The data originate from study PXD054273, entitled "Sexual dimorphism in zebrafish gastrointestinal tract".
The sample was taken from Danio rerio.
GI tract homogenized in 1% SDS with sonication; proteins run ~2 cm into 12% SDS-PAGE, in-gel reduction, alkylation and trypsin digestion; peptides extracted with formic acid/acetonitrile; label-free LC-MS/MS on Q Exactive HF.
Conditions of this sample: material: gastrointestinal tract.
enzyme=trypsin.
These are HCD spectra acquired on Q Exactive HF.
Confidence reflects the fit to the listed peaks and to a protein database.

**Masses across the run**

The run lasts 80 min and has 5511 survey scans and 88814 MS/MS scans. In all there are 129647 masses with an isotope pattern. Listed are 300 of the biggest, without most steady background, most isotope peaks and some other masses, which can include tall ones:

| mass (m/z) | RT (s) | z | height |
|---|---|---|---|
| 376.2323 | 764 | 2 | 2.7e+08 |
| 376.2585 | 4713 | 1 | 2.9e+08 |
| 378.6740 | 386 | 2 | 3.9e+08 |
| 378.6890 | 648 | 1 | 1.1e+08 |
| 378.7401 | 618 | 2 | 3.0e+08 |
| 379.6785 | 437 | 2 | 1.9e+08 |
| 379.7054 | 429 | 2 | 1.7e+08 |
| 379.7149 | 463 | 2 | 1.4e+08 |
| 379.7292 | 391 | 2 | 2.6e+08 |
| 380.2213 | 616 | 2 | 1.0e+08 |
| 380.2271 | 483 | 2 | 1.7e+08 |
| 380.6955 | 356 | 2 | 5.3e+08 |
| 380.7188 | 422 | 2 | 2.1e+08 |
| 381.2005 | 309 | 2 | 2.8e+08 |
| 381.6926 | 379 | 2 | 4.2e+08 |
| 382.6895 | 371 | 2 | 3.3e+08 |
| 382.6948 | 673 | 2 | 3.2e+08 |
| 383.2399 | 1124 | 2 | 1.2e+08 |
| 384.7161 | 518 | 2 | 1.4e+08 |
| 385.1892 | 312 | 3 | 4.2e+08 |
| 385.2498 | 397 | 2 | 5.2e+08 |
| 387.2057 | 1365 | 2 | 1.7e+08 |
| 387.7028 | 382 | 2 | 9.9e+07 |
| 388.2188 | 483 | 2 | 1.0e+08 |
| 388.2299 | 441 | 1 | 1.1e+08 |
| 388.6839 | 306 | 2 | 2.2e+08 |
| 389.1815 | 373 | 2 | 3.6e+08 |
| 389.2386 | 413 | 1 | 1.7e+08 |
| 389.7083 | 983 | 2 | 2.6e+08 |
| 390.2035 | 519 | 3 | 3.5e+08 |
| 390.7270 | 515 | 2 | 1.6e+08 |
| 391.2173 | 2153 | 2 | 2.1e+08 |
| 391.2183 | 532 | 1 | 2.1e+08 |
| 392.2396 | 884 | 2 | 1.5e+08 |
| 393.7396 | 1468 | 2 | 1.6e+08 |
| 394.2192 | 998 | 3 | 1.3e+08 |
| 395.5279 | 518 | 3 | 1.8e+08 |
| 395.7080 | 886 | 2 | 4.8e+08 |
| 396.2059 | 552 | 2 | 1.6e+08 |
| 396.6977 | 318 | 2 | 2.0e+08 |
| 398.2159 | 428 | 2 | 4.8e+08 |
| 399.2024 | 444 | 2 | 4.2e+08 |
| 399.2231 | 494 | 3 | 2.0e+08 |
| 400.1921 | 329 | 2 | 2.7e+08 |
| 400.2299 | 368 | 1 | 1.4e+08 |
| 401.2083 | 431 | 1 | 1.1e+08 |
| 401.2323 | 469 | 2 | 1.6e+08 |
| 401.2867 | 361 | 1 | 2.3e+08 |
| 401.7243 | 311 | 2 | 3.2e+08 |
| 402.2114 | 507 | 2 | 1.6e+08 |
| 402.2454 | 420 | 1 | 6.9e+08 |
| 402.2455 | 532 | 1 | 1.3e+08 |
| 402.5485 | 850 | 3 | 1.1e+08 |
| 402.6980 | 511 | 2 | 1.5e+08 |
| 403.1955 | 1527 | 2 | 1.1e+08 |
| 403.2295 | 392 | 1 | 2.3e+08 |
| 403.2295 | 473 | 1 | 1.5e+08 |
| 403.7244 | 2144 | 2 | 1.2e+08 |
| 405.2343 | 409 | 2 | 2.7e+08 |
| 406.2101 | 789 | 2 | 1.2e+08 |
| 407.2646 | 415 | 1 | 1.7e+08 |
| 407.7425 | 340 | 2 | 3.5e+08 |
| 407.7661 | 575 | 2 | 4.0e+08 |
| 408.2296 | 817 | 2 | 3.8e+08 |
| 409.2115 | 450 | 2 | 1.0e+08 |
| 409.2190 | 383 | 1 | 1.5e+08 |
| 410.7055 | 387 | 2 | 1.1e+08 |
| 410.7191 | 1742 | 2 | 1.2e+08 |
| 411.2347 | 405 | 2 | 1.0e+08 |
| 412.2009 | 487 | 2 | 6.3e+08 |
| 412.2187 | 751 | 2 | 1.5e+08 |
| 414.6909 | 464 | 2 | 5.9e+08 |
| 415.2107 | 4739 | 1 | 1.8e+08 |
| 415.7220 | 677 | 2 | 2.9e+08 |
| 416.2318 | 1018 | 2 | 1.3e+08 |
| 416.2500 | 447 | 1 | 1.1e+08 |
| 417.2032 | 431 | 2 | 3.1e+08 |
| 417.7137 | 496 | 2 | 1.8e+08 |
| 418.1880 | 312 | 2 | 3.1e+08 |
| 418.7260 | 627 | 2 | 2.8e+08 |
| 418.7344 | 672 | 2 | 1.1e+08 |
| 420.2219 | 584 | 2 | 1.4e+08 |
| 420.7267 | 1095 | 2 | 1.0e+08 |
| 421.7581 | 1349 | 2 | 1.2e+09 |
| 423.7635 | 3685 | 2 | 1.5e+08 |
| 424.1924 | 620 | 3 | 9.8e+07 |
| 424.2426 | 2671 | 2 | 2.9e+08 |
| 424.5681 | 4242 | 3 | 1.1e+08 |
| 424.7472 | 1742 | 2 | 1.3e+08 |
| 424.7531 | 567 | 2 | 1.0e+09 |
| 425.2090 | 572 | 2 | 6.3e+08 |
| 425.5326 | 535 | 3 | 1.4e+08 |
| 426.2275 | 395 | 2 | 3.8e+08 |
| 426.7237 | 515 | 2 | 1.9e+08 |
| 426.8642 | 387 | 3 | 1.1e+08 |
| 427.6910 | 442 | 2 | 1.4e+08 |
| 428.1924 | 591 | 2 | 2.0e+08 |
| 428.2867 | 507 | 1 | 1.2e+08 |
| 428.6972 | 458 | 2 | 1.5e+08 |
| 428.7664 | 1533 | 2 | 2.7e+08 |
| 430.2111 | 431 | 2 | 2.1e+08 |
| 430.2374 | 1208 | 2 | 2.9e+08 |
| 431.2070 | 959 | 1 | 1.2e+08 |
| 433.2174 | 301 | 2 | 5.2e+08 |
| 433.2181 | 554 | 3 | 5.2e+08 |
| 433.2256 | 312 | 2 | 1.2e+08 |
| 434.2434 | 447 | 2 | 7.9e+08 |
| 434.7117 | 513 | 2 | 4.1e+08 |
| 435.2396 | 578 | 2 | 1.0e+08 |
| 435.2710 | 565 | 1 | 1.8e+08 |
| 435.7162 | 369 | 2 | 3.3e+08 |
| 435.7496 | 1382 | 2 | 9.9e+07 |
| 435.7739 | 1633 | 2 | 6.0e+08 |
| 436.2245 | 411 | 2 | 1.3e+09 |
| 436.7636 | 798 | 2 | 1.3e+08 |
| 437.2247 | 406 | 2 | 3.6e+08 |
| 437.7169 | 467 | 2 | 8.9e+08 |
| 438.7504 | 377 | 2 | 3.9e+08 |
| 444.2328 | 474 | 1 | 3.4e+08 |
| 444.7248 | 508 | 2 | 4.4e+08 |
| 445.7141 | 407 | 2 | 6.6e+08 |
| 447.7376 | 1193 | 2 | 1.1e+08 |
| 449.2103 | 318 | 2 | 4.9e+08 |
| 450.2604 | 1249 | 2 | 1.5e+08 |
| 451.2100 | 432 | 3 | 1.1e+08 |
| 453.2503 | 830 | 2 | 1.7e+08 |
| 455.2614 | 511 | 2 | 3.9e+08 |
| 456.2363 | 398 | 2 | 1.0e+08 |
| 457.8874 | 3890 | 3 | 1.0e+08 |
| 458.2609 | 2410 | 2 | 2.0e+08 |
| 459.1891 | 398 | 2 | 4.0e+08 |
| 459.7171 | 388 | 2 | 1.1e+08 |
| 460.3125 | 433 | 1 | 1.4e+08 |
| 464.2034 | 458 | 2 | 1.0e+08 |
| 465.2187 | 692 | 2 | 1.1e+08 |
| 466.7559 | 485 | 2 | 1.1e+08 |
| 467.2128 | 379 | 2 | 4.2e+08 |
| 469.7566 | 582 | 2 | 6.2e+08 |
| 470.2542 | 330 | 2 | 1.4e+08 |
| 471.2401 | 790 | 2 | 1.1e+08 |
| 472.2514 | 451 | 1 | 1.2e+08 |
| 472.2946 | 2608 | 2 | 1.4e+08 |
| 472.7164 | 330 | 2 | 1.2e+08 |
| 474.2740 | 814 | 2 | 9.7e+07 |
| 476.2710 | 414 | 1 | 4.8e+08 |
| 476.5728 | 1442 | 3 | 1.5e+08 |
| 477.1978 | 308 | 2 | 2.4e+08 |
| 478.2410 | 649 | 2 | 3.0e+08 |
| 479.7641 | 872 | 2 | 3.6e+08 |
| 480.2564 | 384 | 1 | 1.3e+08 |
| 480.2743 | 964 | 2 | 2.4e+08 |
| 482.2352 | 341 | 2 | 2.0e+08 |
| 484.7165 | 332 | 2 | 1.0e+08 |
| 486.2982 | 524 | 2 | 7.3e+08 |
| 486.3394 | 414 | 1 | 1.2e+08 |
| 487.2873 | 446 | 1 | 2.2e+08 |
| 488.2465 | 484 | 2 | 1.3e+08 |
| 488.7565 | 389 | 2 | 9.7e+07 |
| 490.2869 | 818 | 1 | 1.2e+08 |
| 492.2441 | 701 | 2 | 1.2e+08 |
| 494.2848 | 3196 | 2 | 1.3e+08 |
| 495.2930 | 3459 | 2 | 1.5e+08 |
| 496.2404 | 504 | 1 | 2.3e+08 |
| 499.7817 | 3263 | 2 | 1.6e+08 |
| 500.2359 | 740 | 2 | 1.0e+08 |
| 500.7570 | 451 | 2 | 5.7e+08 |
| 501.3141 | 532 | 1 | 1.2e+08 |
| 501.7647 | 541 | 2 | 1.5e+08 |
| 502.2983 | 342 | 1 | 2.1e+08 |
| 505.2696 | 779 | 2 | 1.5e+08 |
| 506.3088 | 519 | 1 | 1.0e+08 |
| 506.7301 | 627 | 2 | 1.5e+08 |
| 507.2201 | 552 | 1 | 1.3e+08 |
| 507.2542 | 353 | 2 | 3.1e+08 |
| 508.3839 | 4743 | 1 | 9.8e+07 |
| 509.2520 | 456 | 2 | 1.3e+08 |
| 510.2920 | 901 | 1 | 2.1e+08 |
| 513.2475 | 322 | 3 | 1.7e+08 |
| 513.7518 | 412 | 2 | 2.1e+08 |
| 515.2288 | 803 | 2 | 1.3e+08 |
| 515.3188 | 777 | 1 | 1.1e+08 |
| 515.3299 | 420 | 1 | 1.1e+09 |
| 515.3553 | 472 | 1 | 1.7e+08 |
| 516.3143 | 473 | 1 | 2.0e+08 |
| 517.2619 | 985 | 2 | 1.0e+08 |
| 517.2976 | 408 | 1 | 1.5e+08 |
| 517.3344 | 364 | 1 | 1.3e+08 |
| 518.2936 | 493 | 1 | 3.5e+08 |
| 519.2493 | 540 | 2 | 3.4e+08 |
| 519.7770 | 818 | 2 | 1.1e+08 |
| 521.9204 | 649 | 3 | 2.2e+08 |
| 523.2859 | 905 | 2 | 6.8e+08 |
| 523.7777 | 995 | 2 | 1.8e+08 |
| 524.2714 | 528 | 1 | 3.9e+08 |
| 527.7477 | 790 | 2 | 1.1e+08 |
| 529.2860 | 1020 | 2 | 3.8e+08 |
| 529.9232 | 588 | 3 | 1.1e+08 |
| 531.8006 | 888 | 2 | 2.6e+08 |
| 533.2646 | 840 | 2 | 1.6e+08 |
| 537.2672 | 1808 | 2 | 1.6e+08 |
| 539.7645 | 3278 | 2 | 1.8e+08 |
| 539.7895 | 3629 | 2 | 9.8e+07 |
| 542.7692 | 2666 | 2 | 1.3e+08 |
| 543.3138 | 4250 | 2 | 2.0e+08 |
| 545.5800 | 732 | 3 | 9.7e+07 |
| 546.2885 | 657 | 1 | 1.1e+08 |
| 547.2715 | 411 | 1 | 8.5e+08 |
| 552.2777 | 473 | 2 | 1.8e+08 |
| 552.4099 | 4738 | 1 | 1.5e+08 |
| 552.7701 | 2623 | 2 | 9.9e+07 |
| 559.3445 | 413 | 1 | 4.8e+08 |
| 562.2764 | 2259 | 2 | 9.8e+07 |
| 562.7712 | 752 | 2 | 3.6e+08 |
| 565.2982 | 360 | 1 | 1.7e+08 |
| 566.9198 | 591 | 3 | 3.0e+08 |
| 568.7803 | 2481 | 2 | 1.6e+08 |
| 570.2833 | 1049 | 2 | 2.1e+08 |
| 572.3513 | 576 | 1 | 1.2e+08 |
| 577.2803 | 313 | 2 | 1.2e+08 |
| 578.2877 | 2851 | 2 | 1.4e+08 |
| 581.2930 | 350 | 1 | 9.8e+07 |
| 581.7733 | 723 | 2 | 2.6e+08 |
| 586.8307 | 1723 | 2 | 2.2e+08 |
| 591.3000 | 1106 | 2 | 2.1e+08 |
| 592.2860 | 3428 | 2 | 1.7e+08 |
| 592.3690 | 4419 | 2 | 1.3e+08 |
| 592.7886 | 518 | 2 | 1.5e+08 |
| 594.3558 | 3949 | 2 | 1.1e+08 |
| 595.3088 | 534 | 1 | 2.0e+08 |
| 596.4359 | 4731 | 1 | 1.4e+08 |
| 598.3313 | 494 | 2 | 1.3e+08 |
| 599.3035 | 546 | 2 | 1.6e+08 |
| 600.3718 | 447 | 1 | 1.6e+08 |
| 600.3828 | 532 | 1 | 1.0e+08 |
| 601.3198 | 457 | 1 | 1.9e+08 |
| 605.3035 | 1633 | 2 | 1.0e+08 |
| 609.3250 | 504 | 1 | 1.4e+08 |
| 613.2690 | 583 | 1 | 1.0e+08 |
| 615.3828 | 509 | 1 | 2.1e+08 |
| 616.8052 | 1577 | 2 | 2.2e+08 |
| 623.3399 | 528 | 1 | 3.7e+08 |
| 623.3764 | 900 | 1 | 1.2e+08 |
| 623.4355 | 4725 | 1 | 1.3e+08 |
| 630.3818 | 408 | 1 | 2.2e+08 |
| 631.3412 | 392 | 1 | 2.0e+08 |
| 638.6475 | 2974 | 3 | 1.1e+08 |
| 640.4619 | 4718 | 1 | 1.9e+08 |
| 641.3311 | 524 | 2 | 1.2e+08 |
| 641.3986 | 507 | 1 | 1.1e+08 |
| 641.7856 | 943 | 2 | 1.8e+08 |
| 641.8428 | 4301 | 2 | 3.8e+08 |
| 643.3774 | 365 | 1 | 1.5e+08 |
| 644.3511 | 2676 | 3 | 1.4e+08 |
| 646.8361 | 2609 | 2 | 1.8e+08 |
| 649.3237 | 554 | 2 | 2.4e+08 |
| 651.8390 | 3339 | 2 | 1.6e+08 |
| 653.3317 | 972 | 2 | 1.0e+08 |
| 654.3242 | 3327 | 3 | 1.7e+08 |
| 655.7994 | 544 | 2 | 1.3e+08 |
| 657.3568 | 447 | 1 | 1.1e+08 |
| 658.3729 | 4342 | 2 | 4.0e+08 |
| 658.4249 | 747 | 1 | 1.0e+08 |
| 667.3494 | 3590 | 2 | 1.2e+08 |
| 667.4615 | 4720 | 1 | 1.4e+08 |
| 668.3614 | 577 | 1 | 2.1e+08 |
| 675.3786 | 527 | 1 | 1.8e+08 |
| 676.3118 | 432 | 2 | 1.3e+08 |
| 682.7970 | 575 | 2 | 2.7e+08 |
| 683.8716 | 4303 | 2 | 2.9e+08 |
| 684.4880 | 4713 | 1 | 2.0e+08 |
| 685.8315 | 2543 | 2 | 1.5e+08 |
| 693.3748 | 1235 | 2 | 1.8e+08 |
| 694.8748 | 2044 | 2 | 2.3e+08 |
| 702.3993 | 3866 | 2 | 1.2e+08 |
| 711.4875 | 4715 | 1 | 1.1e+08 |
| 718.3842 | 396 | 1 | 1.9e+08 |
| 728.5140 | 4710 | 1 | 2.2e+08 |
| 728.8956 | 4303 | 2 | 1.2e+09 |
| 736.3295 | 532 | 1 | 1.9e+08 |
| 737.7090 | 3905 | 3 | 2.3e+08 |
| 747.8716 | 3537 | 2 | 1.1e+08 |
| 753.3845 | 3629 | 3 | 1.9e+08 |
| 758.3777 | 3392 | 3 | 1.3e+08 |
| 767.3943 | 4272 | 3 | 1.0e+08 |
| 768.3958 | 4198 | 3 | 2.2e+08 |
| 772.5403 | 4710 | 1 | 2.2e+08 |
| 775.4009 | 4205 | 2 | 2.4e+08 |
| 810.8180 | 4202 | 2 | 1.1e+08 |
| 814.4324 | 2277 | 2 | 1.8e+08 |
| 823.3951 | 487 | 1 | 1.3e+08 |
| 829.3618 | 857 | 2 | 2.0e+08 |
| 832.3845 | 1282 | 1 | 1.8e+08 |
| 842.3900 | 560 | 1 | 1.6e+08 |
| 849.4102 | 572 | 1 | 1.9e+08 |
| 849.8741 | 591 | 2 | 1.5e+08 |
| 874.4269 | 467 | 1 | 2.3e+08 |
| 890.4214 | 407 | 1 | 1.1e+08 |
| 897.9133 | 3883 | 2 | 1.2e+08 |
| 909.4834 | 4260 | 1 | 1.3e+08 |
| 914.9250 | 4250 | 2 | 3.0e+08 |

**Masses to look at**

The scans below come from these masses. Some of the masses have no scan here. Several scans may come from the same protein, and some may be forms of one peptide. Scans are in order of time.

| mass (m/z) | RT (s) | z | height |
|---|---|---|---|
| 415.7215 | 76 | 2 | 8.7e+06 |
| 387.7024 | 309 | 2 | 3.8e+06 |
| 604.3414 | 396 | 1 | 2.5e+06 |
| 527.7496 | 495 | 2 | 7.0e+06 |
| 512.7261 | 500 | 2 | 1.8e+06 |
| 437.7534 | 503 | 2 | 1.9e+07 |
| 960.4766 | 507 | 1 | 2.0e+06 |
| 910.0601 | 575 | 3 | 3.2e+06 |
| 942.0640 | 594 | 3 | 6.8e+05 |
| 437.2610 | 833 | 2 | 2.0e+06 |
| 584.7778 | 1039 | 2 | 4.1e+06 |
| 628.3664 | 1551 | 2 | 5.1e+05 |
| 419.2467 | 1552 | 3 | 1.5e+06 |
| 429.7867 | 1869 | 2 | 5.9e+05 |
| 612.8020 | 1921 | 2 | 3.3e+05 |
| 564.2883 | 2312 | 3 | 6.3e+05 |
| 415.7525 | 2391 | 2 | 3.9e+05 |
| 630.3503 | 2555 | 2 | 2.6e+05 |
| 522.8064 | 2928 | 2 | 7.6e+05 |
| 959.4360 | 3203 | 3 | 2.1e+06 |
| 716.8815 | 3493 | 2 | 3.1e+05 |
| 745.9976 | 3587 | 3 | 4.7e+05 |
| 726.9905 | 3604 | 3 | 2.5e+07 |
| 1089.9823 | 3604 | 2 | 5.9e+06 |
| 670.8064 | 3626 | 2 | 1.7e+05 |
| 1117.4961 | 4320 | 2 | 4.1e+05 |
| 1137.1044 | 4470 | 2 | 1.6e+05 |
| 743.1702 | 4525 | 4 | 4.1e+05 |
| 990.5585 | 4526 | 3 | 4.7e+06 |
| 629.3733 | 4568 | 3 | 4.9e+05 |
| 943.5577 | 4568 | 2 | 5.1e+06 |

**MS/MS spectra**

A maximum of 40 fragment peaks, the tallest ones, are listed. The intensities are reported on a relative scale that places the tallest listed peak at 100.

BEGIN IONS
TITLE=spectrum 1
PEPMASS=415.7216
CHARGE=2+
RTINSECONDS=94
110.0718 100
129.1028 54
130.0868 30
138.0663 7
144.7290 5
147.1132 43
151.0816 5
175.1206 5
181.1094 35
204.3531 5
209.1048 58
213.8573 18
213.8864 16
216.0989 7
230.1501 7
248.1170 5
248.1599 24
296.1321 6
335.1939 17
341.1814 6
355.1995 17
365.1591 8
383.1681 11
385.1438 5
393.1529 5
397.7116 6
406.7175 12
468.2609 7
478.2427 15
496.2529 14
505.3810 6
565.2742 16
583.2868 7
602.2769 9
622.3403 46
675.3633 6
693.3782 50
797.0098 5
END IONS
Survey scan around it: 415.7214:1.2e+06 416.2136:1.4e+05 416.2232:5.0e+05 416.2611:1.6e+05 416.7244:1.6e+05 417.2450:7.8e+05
Call: HASSISTK [very strong]
Fragment ions:
147.1132	y1
248.1599	y2
335.1939	y3
622.3403	y6
693.3782	y7
209.1048	b2
296.1321	b3
383.1681	b4
496.2529	b5
583.2868	b6
129.1028	y1-18
130.0868	y1-17
230.1501	y2-18
675.3633	y7-18
365.1591	b4-18
478.2427	b5-18
565.2742	b6-18
181.1094	a2
468.2609	a5
406.7175	precursor-18^2+
110.0718	Imm-H

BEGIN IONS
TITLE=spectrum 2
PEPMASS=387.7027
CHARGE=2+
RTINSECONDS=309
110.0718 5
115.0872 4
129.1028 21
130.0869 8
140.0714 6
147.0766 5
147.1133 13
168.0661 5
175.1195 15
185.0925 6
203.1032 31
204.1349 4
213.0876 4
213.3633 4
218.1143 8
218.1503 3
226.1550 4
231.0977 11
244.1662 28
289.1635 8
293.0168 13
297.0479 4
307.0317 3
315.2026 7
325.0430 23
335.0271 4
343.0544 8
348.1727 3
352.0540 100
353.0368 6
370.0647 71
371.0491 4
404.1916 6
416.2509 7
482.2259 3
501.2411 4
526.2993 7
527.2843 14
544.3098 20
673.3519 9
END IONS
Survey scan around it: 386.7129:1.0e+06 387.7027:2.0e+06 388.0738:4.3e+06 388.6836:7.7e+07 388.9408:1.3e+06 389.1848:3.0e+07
Call: TEQTAPK [very strong]
Fragment ions:
147.1133	y1
244.1662	y2
315.2026	y3
416.2509	y4
544.3098	y5
673.3519	y6
231.0977	b2
129.1028	y1-18
130.0869	y1-17
226.1550	y2-18
526.2993	y5-18
527.2843	y5-17
213.0876	b2-18
203.1032	a2

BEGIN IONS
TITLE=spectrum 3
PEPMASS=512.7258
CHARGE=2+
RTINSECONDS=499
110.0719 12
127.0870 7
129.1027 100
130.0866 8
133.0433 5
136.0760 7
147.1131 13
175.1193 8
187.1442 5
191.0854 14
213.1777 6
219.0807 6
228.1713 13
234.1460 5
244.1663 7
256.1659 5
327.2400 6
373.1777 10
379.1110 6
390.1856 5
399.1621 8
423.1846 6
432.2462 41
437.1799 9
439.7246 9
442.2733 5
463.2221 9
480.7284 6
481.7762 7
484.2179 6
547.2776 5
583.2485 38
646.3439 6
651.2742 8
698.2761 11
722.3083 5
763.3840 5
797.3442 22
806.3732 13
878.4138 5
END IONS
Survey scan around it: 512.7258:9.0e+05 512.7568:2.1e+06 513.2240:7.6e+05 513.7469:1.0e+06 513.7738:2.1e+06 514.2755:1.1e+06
Call: M(ox)AC(cam)VDPSTK [very strong]
Fragment ions:
147.1131	y1
432.2462	y4
547.2776	y5
646.3439	y6
806.3732	y7
219.0807	b2
379.1110	b3
129.1027	y1-18
130.0866	y1-17
191.0854	a2
480.7284	precursor-64^2+
133.0433	Imm-C(cam)

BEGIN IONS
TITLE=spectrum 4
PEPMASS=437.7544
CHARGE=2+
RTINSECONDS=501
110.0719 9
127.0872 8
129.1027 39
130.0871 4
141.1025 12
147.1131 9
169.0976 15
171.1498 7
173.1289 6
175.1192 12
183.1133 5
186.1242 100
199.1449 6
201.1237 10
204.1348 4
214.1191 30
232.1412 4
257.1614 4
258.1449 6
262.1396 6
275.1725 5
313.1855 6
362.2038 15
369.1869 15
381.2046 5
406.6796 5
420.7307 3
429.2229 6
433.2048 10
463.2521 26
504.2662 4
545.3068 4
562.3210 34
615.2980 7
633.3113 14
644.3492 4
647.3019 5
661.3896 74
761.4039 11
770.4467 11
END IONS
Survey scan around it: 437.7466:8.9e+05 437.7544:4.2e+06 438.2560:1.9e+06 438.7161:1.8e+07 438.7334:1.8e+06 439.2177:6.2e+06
Call: NVVVTSQK [very strong]
Fragment ions:
147.1131	y1
275.1725	y2
362.2038	y3
463.2521	y4
562.3210	y5
661.3896	y6
214.1191	b2
313.1855	b3
129.1027	y1-18
130.0871	y1-17
257.1614	y2-18
258.1449	y2-17
186.1242	a2
171.1498	internal VV-28
173.1289	internal VT-28
183.1133	internal VT-18
199.1449	internal VV
201.1237	internal VT

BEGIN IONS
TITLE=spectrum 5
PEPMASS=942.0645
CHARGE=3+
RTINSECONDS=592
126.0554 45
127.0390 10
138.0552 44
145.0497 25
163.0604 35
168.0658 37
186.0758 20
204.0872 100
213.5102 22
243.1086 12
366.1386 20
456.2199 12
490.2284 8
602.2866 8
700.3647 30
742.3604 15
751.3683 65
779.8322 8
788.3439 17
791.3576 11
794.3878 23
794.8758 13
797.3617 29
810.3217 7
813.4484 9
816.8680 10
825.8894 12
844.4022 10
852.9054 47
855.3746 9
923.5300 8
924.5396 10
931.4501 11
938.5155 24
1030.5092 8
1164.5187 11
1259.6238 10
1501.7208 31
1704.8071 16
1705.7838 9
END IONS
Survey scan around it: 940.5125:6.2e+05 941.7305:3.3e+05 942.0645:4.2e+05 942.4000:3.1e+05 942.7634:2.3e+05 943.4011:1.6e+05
Call: unassigned

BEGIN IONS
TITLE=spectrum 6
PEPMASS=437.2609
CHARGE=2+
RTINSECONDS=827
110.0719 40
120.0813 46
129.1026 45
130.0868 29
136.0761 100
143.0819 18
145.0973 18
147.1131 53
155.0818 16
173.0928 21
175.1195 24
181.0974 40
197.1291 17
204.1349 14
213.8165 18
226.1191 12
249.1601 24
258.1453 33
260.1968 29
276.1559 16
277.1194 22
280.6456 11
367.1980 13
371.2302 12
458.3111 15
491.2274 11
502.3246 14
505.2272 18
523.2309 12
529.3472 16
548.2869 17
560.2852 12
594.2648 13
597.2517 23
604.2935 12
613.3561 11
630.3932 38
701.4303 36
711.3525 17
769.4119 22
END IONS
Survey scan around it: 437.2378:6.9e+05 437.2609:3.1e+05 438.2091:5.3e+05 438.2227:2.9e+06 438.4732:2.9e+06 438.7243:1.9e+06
Call: ATATALAVR [strong]
Fragment ions:
175.1195	y1
458.3111	y4
529.3472	y5
630.3932	y6
701.4303	y7
173.0928	b2
155.0818	b2-18
226.1191	b3-18
145.0973	a2

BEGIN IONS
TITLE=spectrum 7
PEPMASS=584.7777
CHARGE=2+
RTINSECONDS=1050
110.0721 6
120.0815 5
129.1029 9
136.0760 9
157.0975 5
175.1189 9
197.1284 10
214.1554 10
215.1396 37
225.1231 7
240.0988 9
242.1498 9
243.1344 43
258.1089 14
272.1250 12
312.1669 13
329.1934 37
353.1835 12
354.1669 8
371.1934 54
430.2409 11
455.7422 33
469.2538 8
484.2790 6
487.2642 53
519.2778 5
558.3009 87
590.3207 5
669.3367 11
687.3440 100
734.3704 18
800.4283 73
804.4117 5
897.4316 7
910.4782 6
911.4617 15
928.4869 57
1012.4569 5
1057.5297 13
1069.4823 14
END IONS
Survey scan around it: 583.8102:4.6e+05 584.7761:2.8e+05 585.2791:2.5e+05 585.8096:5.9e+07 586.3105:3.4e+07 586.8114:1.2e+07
Call: VGDYGSASGLDK [strong]
Fragment ions:
519.2778	y5
590.3207	y6
734.3704	y8
897.4316	y9
1012.4569	y10
1069.4823	y11
157.0975	b2
272.1250	b3
129.1029	a2
136.0760	Imm-Y

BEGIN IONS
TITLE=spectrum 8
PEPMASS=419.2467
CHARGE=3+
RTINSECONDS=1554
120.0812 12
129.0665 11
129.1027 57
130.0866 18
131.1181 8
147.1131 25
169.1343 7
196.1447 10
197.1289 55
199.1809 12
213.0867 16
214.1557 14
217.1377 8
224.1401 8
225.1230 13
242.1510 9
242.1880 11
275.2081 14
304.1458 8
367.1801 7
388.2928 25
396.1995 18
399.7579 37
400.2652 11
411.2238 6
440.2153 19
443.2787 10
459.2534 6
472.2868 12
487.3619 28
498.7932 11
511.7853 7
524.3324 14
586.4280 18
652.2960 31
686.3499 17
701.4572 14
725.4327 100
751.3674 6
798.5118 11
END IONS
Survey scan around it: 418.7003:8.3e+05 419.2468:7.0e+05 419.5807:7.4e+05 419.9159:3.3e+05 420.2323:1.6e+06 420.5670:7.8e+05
Call: QIESPDVVLKK [very strong]
Fragment ions:
147.1131	y1
275.2081	y2
388.2928	y3
487.3619	y4
586.4280	y5
701.4572	y6
798.5118	y7
399.7579	y7^2+
443.2787	y8^2+
242.1510	b2
129.1027	y1-18
130.0866	y1-17
498.7932	y9-18^2+
224.1401	b2-18
225.1230	b2-17
440.2153	b4-18
652.2960	b6-18
751.3674	b7-18
214.1557	a2
213.0867	internal PD
242.1880	internal LK
411.2238	internal PDVV

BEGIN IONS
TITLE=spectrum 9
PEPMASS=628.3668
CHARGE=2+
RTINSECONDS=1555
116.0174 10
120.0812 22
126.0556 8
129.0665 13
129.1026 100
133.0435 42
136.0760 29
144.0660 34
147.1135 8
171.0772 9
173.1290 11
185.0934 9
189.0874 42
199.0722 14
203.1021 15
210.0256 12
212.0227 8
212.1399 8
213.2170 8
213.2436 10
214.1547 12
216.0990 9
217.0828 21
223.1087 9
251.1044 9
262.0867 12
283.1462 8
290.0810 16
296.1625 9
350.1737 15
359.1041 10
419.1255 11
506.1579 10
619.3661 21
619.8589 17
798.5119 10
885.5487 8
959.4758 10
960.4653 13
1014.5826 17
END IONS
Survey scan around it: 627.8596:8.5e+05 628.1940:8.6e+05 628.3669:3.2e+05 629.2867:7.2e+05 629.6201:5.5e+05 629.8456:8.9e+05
Call: QIESPDVVLKK [strong]
Fragment ions:
147.1135	y1
798.5119	y7
885.5487	y8
1014.5826	y9
129.1026	y1-18
214.1547	a2
619.3661	precursor-18^2+
619.8589	precursor-17^2+

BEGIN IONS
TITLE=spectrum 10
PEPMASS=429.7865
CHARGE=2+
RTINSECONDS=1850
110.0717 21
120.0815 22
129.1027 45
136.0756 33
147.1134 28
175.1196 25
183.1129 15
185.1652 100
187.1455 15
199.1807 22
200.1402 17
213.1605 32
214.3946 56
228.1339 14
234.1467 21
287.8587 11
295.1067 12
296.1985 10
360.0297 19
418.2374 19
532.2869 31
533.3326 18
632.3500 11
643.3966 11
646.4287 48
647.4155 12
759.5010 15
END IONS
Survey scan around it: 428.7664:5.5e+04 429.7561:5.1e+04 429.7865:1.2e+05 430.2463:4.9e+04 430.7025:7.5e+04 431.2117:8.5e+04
Call: VLLTVVSK [very strong]
Fragment ions:
147.1134	y1
234.1467	y2
533.3326	y5
759.5010	y7
213.1605	b2
129.1027	y1-18
185.1652	a2

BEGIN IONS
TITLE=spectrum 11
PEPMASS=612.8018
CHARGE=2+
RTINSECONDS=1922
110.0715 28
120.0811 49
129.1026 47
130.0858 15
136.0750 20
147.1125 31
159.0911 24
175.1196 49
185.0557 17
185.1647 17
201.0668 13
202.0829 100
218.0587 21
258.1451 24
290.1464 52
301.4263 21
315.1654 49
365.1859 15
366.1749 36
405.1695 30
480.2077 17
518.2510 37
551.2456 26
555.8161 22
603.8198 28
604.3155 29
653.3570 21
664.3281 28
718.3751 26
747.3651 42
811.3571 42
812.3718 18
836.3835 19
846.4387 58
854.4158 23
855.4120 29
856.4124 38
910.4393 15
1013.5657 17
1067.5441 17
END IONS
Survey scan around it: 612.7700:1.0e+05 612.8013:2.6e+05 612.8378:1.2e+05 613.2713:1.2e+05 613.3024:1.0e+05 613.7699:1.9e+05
Call: SNLVM(ox)IADAM(ox)K [very strong]
Fragment ions:
147.1125	y1
365.1859	y3
480.2077	y4
551.2456	y5
664.3281	y6
811.3571	y7
910.4393	y8
202.0829	b2
315.1654	b3
129.1026	y1-18
130.0858	y1-17
747.3651	y7-64
846.4387	y8-64
185.0557	b2-17

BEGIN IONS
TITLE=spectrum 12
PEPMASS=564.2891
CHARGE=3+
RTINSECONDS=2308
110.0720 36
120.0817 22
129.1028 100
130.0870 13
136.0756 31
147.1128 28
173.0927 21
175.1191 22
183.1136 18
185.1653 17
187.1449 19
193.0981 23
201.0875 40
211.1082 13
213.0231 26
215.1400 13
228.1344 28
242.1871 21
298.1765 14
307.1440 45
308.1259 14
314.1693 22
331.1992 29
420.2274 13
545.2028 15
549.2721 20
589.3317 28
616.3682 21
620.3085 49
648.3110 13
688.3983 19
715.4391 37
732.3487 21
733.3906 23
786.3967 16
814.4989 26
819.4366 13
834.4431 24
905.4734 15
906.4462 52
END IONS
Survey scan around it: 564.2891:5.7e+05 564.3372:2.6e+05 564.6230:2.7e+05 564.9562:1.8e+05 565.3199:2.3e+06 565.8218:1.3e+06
Call: KLP(ox)GMNEATLAEIC(cam)K [weak]; KLPGM(ox)NEATLAEIC(cam)K [weak]
Fragment ions, assuming the first:
147.1128	y1
307.1440	y2
420.2274	y3
549.2721	y4
620.3085	y5
733.3906	y6
834.4431	y7
905.4734	y8
242.1871	b2
129.1028	y1-18
130.0870	y1-17
314.1693	internal LAE
545.2028	internal P(ox)GMNE

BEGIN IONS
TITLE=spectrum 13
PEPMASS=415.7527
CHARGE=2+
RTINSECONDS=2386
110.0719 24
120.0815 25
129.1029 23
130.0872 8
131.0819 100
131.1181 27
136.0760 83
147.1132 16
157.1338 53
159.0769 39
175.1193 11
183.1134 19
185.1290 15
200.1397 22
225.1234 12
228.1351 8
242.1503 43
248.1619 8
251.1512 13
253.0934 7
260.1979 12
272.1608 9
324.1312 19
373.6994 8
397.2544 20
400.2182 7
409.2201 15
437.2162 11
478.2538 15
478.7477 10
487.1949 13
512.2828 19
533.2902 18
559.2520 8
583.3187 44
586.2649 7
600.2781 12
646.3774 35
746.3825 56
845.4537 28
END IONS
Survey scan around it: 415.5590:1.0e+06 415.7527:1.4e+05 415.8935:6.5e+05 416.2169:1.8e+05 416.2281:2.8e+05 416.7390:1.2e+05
Call: unknown
Seems to contain ions of: SALQVYADHLK (3+), giving y1 147.1132, b2 159.0769, y2 260.1979, b3 272.1608, y3 397.2544, b4 400.2182, y4 512.2828, y5 583.3187, y6 746.3825, y7 845.4537

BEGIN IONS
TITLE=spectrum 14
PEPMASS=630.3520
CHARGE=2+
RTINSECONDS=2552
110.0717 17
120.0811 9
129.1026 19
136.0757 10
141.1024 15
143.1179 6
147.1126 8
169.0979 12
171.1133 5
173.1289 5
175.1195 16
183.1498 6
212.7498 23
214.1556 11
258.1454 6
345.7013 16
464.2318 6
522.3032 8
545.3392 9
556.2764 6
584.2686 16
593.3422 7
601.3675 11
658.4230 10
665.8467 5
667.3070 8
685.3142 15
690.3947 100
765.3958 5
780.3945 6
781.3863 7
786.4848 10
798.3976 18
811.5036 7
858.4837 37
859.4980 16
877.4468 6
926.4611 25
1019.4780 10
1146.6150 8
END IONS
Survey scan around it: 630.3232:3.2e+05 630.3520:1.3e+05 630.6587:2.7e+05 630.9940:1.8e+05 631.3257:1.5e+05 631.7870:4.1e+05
Call: IGSSEQLSAVIR [very strong]
Fragment ions:
175.1195	y1
545.3392	y5
658.4230	y6
786.4848	y7
1146.6150	y11
171.1133	b2
258.1454	b3
584.2686	b6-18
143.1179	a2

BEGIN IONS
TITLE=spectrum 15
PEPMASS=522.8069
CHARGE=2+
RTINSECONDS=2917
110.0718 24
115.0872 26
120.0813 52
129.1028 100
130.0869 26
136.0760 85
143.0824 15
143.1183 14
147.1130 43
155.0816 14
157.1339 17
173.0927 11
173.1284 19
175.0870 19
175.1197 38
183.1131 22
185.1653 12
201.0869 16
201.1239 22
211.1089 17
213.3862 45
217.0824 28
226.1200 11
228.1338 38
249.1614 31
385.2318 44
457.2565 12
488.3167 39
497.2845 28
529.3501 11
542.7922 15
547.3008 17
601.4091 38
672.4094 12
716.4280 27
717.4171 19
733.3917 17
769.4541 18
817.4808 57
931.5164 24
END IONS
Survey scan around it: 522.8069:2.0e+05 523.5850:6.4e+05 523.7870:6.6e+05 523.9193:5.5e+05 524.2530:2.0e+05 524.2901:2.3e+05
Call: LNTDISLIR [very strong]
Fragment ions:
175.1197	y1
488.3167	y4
601.4091	y5
716.4280	y6
817.4808	y7
931.5164	y8
228.1338	b2
457.2565	y8-18^2+
211.1089	b2-17

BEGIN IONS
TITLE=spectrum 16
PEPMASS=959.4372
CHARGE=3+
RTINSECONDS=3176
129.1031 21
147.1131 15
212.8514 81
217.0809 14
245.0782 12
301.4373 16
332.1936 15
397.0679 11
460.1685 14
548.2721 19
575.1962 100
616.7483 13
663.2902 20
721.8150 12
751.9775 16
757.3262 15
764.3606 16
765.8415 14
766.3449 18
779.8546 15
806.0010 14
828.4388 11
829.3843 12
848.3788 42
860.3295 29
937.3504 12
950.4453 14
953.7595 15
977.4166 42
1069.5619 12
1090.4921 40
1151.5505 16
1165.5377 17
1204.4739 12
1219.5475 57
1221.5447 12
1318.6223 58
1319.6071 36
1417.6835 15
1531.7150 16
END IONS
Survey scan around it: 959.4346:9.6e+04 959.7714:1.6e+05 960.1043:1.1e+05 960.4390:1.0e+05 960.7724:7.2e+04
Call: M(ox)AC(cam)VD(-h2o)PSTKDELNVVEIEGQDSEGQK [moderate]
Fragment ions:
147.1131	y1
332.1936	y3
548.2721	y5
663.2902	y6
848.3788	y8
977.4166	y9
1090.4921	y10
1219.5475	y11
1318.6223	y12
1417.6835	y13
1531.7150	y14
1151.5505	y21^2+
575.1962	b5
860.3295	b8
616.7483	b11^2+
779.8546	b14^2+
829.3843	b15^2+
950.4453	b17^2+
129.1031	y1-18
460.1685	b4-18
953.7595	precursor-17^3+
217.0809	internal SE
245.0782	internal DE

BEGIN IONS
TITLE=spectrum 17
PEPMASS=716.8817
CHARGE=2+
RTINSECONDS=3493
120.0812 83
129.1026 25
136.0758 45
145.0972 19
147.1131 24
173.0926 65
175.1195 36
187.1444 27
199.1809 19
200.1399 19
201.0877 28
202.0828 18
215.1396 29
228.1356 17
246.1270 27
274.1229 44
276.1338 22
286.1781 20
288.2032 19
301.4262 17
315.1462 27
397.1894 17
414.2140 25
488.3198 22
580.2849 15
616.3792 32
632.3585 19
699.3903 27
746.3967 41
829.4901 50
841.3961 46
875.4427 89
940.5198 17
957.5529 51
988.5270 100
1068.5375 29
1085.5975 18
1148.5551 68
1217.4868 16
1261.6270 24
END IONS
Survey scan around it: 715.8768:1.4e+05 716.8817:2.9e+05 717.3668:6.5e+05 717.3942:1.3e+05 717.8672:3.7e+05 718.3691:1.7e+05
Call: AEFQQNVQSILR [very strong]
Fragment ions:
175.1195	y1
288.2032	y2
488.3198	y4
616.3792	y5
829.4901	y7
957.5529	y8
201.0877	b2
940.5198	y8-17
173.0926	a2
120.0812	Imm-F

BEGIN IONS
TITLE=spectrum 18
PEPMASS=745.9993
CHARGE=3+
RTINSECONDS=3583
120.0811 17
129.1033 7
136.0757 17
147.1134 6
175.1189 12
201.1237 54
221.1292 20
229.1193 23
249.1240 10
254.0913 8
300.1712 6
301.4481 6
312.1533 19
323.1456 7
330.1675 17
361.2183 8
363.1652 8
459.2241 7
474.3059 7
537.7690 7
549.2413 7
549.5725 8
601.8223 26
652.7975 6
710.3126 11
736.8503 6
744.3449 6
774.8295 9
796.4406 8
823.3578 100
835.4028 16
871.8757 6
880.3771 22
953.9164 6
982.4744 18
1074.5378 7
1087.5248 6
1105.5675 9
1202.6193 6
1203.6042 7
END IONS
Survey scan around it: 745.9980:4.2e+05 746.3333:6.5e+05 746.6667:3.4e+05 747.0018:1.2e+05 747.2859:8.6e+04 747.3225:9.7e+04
Call: DITFNPEDDDYDH(cam)QLSVR [moderate]
Fragment ions:
175.1189	y1
361.2183	y3
474.3059	y4
796.4406	y6
1074.5378	y8
537.7690	y8^2+
652.7975	y10^2+
710.3126	y11^2+
774.8295	y12^2+
823.3578	y13^2+
880.3771	y14^2+
953.9164	y15^2+
229.1193	b2
330.1675	b3
871.8757	y14-17^2+
312.1533	b3-18
459.2241	b4-18
201.1237	a2
221.1292	internal TF-28
249.1240	internal TF
323.1456	internal H(cam)Q
363.1652	internal TFN
120.0811	Imm-F
136.0757	Imm-Y

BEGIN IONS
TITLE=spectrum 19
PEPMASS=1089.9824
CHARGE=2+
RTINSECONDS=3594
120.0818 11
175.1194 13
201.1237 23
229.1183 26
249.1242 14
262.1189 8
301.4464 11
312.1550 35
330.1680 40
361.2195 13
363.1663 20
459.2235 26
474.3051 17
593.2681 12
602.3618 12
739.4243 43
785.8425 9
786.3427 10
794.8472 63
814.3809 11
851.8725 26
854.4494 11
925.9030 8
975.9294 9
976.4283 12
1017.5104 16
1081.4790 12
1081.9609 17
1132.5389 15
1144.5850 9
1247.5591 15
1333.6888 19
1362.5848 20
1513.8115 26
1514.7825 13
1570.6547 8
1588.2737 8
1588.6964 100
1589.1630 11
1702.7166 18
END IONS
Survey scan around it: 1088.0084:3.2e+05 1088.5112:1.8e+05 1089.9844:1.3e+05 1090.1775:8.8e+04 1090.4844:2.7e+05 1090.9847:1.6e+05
Call: DITFNPEDDDYDHQLSVR [very strong]
Fragment ions:
175.1194	y1
361.2195	y3
474.3051	y4
602.3618	y5
739.4243	y6
854.4494	y7
1017.5104	y8
1132.5389	y9
1247.5591	y10
1362.5848	y11
1588.6964	y13
794.8472	y13^2+
1702.7166	y14
851.8725	y14^2+
975.9294	y16^2+
229.1183	b2
330.1680	b3
785.8425	y13-18^2+
786.3427	y13-17^2+
312.1550	b3-18
459.2235	b4-18
201.1237	a2
1081.4790	precursor-17^2+
249.1242	internal TF
262.1189	internal FN
363.1663	internal TFN
120.0818	Imm-F
976.4283	y16^2+ 13C

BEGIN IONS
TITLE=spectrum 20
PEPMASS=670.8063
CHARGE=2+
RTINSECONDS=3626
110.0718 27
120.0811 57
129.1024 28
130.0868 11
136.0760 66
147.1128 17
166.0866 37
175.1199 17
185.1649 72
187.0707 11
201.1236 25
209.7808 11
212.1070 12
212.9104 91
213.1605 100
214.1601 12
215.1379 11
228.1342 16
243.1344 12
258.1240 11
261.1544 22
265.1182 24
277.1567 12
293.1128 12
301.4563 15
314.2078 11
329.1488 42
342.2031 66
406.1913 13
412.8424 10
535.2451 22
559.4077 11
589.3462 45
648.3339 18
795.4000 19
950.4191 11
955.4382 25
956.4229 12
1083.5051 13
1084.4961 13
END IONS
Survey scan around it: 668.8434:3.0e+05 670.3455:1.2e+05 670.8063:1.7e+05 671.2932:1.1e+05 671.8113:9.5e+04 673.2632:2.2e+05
Call: AWQC(cam)FLSSADR [very strong]
Fragment ions:
175.1199	y1
535.2451	y5
648.3339	y6
795.4000	y7
955.4382	y8
1083.5051	y9
258.1240	b2
120.0811	Imm-F

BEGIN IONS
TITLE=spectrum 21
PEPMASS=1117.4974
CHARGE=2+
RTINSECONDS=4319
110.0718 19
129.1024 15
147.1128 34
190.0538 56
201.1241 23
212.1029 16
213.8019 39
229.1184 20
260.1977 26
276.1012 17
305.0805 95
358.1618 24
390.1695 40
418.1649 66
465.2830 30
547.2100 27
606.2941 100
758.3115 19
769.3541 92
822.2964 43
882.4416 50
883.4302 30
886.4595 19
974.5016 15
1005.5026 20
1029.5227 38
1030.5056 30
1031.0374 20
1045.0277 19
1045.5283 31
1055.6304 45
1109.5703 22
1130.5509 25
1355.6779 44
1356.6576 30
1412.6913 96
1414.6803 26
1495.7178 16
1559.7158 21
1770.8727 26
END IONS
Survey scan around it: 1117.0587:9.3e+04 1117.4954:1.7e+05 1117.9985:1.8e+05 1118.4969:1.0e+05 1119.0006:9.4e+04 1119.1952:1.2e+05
Call: (ac)-M(ox)DLEQM(ox)GPQTFLYGC(cam)ELK [very strong]
Fragment ions:
147.1128	y1
260.1977	y2
606.2941	y5
769.3541	y6
882.4416	y7
1029.5227	y8
1130.5509	y9
1355.6779	y11
1412.6913	y12
1559.7158	y13
190.0538	b1
305.0805	b2
418.1649	b3
547.2100	b4
822.2964	b6
129.1024	y1-18
390.1695	a3
201.1241	internal DL-28
229.1184	internal DL
276.1012	internal QM(ox)
358.1618	internal DLE

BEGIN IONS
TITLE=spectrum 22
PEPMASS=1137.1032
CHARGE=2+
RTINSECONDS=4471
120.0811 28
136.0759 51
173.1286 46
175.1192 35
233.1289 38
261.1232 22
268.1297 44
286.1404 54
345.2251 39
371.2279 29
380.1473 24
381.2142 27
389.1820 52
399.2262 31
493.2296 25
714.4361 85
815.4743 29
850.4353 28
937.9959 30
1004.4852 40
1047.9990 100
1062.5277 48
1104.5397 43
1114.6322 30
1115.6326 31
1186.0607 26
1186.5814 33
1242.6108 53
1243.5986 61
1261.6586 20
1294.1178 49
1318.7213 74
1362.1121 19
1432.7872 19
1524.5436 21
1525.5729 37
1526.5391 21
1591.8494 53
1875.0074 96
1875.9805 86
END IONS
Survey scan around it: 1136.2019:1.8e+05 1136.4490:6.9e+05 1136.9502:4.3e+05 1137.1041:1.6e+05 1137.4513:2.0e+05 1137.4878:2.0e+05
Call: PSTLPSVC(cam)LGGFEITPPVVFR [strong]
Fragment ions:
175.1192	y1
714.4361	y6
815.4743	y7
1318.7213	y12
1591.8494	y14
1875.0074	y17
937.9959	y17^2+
286.1404	b3
399.2262	b4
268.1297	b3-18
381.2142	b4-18
371.2279	a4
120.0811	Imm-F

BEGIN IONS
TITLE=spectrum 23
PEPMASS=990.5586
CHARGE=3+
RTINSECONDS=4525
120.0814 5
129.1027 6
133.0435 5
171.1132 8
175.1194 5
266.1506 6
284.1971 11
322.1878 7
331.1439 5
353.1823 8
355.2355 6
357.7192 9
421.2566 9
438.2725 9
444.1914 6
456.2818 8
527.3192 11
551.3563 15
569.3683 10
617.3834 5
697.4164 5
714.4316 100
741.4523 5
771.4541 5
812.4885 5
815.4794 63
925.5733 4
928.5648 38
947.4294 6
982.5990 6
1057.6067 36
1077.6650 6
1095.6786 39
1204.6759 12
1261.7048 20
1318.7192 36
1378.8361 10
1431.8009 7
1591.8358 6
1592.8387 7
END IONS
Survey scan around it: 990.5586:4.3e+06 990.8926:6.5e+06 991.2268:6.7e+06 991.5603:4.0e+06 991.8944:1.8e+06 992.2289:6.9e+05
Against scan 22, this peptide measures about 696.46 Da heavier. Recurring here: scan 22's y1, y6, y7, y12 and y14. Moved by the same mass: that scan's b3 to 982.5990 (b10 here), b4 to 1095.6786 (b11 here).
Call: AVLATLKPSTLPSVC(cam)LGGFEITPPVVFR [very strong]
Fragment ions:
175.1194	y1
322.1878	y2
421.2566	y3
617.3834	y5
714.4316	y6
357.7192	y6^2+
815.4794	y7
928.5648	y8
1057.6067	y9
1204.6759	y10
1261.7048	y11
1318.7192	y12
1431.8009	y13
1591.8358	y14
171.1132	b2
284.1971	b3
355.2355	b4
456.2818	b5
569.3683	b6
982.5990	b10
1095.6786	b11
1378.8361	b14
438.2725	b5-18
551.3563	b6-18
1077.6650	b11-18
331.1439	internal C(cam)LG
444.1914	internal PSVC(cam)
120.0814	Imm-F
133.0435	Imm-C(cam)
1592.8387	y14 13C

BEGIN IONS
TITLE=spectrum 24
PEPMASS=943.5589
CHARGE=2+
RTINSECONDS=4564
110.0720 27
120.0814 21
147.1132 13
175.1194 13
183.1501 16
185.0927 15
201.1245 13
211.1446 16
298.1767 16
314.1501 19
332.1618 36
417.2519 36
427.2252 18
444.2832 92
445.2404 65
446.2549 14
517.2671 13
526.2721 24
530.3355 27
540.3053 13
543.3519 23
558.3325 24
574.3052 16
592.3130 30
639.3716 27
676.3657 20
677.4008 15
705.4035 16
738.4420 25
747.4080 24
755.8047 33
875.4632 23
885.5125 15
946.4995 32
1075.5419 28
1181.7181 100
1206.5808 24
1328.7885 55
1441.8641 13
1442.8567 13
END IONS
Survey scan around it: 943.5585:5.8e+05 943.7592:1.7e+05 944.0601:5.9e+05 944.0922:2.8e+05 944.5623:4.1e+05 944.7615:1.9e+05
Call: IPSFIFPLTDLVVPSIK [very strong]
Fragment ions:
147.1132	y1
444.2832	y4
543.3519	y5
1181.7181	y11
1328.7885	y12
1441.8641	y13
211.1446	b2
298.1767	b3
558.3325	b5
705.4035	b6
183.1501	a2
530.3355	a5
677.4008	a6
185.0927	internal PS
201.1245	internal SI
314.1501	internal PSF-18
332.1618	internal PSF
540.3053	internal PLTDL
592.3130	internal PSFIF
639.3716	internal PLTDLV
120.0814	Imm-F
1442.8567	y13 13C

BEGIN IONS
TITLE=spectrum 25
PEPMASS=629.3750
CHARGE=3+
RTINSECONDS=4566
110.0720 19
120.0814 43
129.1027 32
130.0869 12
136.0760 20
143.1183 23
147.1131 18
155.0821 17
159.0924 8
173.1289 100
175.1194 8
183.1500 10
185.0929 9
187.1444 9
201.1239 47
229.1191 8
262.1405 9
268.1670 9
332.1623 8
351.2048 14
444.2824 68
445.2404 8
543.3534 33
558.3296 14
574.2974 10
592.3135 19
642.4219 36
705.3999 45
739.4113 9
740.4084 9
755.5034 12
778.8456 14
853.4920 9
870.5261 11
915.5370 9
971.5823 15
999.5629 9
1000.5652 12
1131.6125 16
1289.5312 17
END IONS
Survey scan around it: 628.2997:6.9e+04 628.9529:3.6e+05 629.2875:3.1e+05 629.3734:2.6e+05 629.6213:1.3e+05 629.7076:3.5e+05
The same neutral mass as scan 24, in a different charge state and at about the same time. The peaks in common include scan 24's b5, b6, y1, y4 and y5.
Call: IPSFIFPLTDLVVPSIK [very strong]
Fragment ions:
147.1131	y1
444.2824	y4
543.3534	y5
642.4219	y6
755.5034	y7
870.5261	y8
971.5823	y9
558.3296	b5
705.3999	b6
915.5370	b8
1131.6125	b10
129.1027	y1-18
130.0869	y1-17
183.1500	a2
173.1289	internal SI-28
185.0929	internal PS
201.1239	internal SI
229.1191	internal DL
332.1623	internal PSF
592.3135	internal PSFIF
120.0814	Imm-F

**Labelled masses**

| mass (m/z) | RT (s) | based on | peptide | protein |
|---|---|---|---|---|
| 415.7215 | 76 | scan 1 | HASSISTK | apobb.1 |
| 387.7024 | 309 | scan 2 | TEQTAPK | p4hb |
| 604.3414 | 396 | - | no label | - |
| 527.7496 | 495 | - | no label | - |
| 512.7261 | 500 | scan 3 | M(ox)AC(cam)VDPSTK | npm1a |
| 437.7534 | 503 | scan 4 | NVVVTSQK | apobb.1 |
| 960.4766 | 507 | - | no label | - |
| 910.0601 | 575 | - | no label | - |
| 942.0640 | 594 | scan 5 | no label | - |
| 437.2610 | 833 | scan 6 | ATATALAVR | dhrs13l1 |
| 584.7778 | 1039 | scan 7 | VGDYGSASGLDK | ctsz |
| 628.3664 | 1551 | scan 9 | QIESPDVVLKK | apobb.1 |
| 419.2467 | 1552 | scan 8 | QIESPDVVLKK | apobb.1 |
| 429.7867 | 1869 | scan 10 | VLLTVVSK | dhrs13l1 |
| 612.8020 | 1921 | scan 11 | SNLVM(ox)IADAM(ox)K | apobb.1 |
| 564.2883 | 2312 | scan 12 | KLP(ox)GMNEATLAEIC(cam)K (site uncertain) | apobb.1 |
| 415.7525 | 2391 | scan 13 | no label | - |
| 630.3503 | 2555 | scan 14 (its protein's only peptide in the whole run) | IGSSEQLSAVIR | tmem64 (rests on one peptide) |
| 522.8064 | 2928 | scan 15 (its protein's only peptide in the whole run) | LNTDISLIR | nelfcd (rests on one peptide) |
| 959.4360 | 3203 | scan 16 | M(ox)AC(cam)VD(-h2o)PSTKDELNVVEIEGQDSEGQK (uncertain) | npm1a, if the peptide is right |
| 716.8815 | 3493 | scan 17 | AEFQQNVQSILR | apobb.1 |
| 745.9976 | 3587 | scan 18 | DITFNPEDDDYDH(cam)QLSVR (uncertain) | npm1a, if the peptide is right |
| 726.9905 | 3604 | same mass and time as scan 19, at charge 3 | DITFNPEDDDYDHQLSVR | npm1a |
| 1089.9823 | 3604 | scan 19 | DITFNPEDDDYDHQLSVR | npm1a |
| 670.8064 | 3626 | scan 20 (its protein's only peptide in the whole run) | AWQC(cam)FLSSADR | si:ch211-51c14.1 (rests on one peptide) |
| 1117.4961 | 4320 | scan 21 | (ac)-M(ox)DLEQM(ox)GPQTFLYGC(cam)ELK | npm1a |
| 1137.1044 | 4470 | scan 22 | PSTLPSVC(cam)LGGFEITPPVVFR | npm1a |
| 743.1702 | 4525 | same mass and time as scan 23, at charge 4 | AVLATLKPSTLPSVC(cam)LGGFEITPPVVFR | npm1a |
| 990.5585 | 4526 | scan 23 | AVLATLKPSTLPSVC(cam)LGGFEITPPVVFR | npm1a |
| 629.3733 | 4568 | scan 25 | IPSFIFPLTDLVVPSIK | apobb.1 |
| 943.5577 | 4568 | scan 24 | IPSFIFPLTDLVVPSIK | apobb.1 |

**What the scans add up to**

- Scans 1, 4, 8, 9, 11, 12, 17, 24 and 25: 7 peptides of Apolipoprotein Bb, tandem duplicate 1 isoform X1 (apobb.1, A0A8M2B7H0). These scans cover residues 2375-2382, 2429-2445, 3533-3540, 3560-3574 and 3618-3651 of its 3739 residues.
- Scans 3, 19, 21, 22 and 23: 5 peptides of Nucleophosmin (npm1a, E7FCU0). These scans cover residues 1-18, 22-48 and 68-95 of its 279 residues. Scans 16 and 18 may belong here too.
- Scans 6 and 10: 2 peptides of Dehydrogenase/reductase (SDR family) member 13-like 1 (dhrs13l1, Q6P001). These scans cover residues 50-58 and 249-256 of its 318 residues.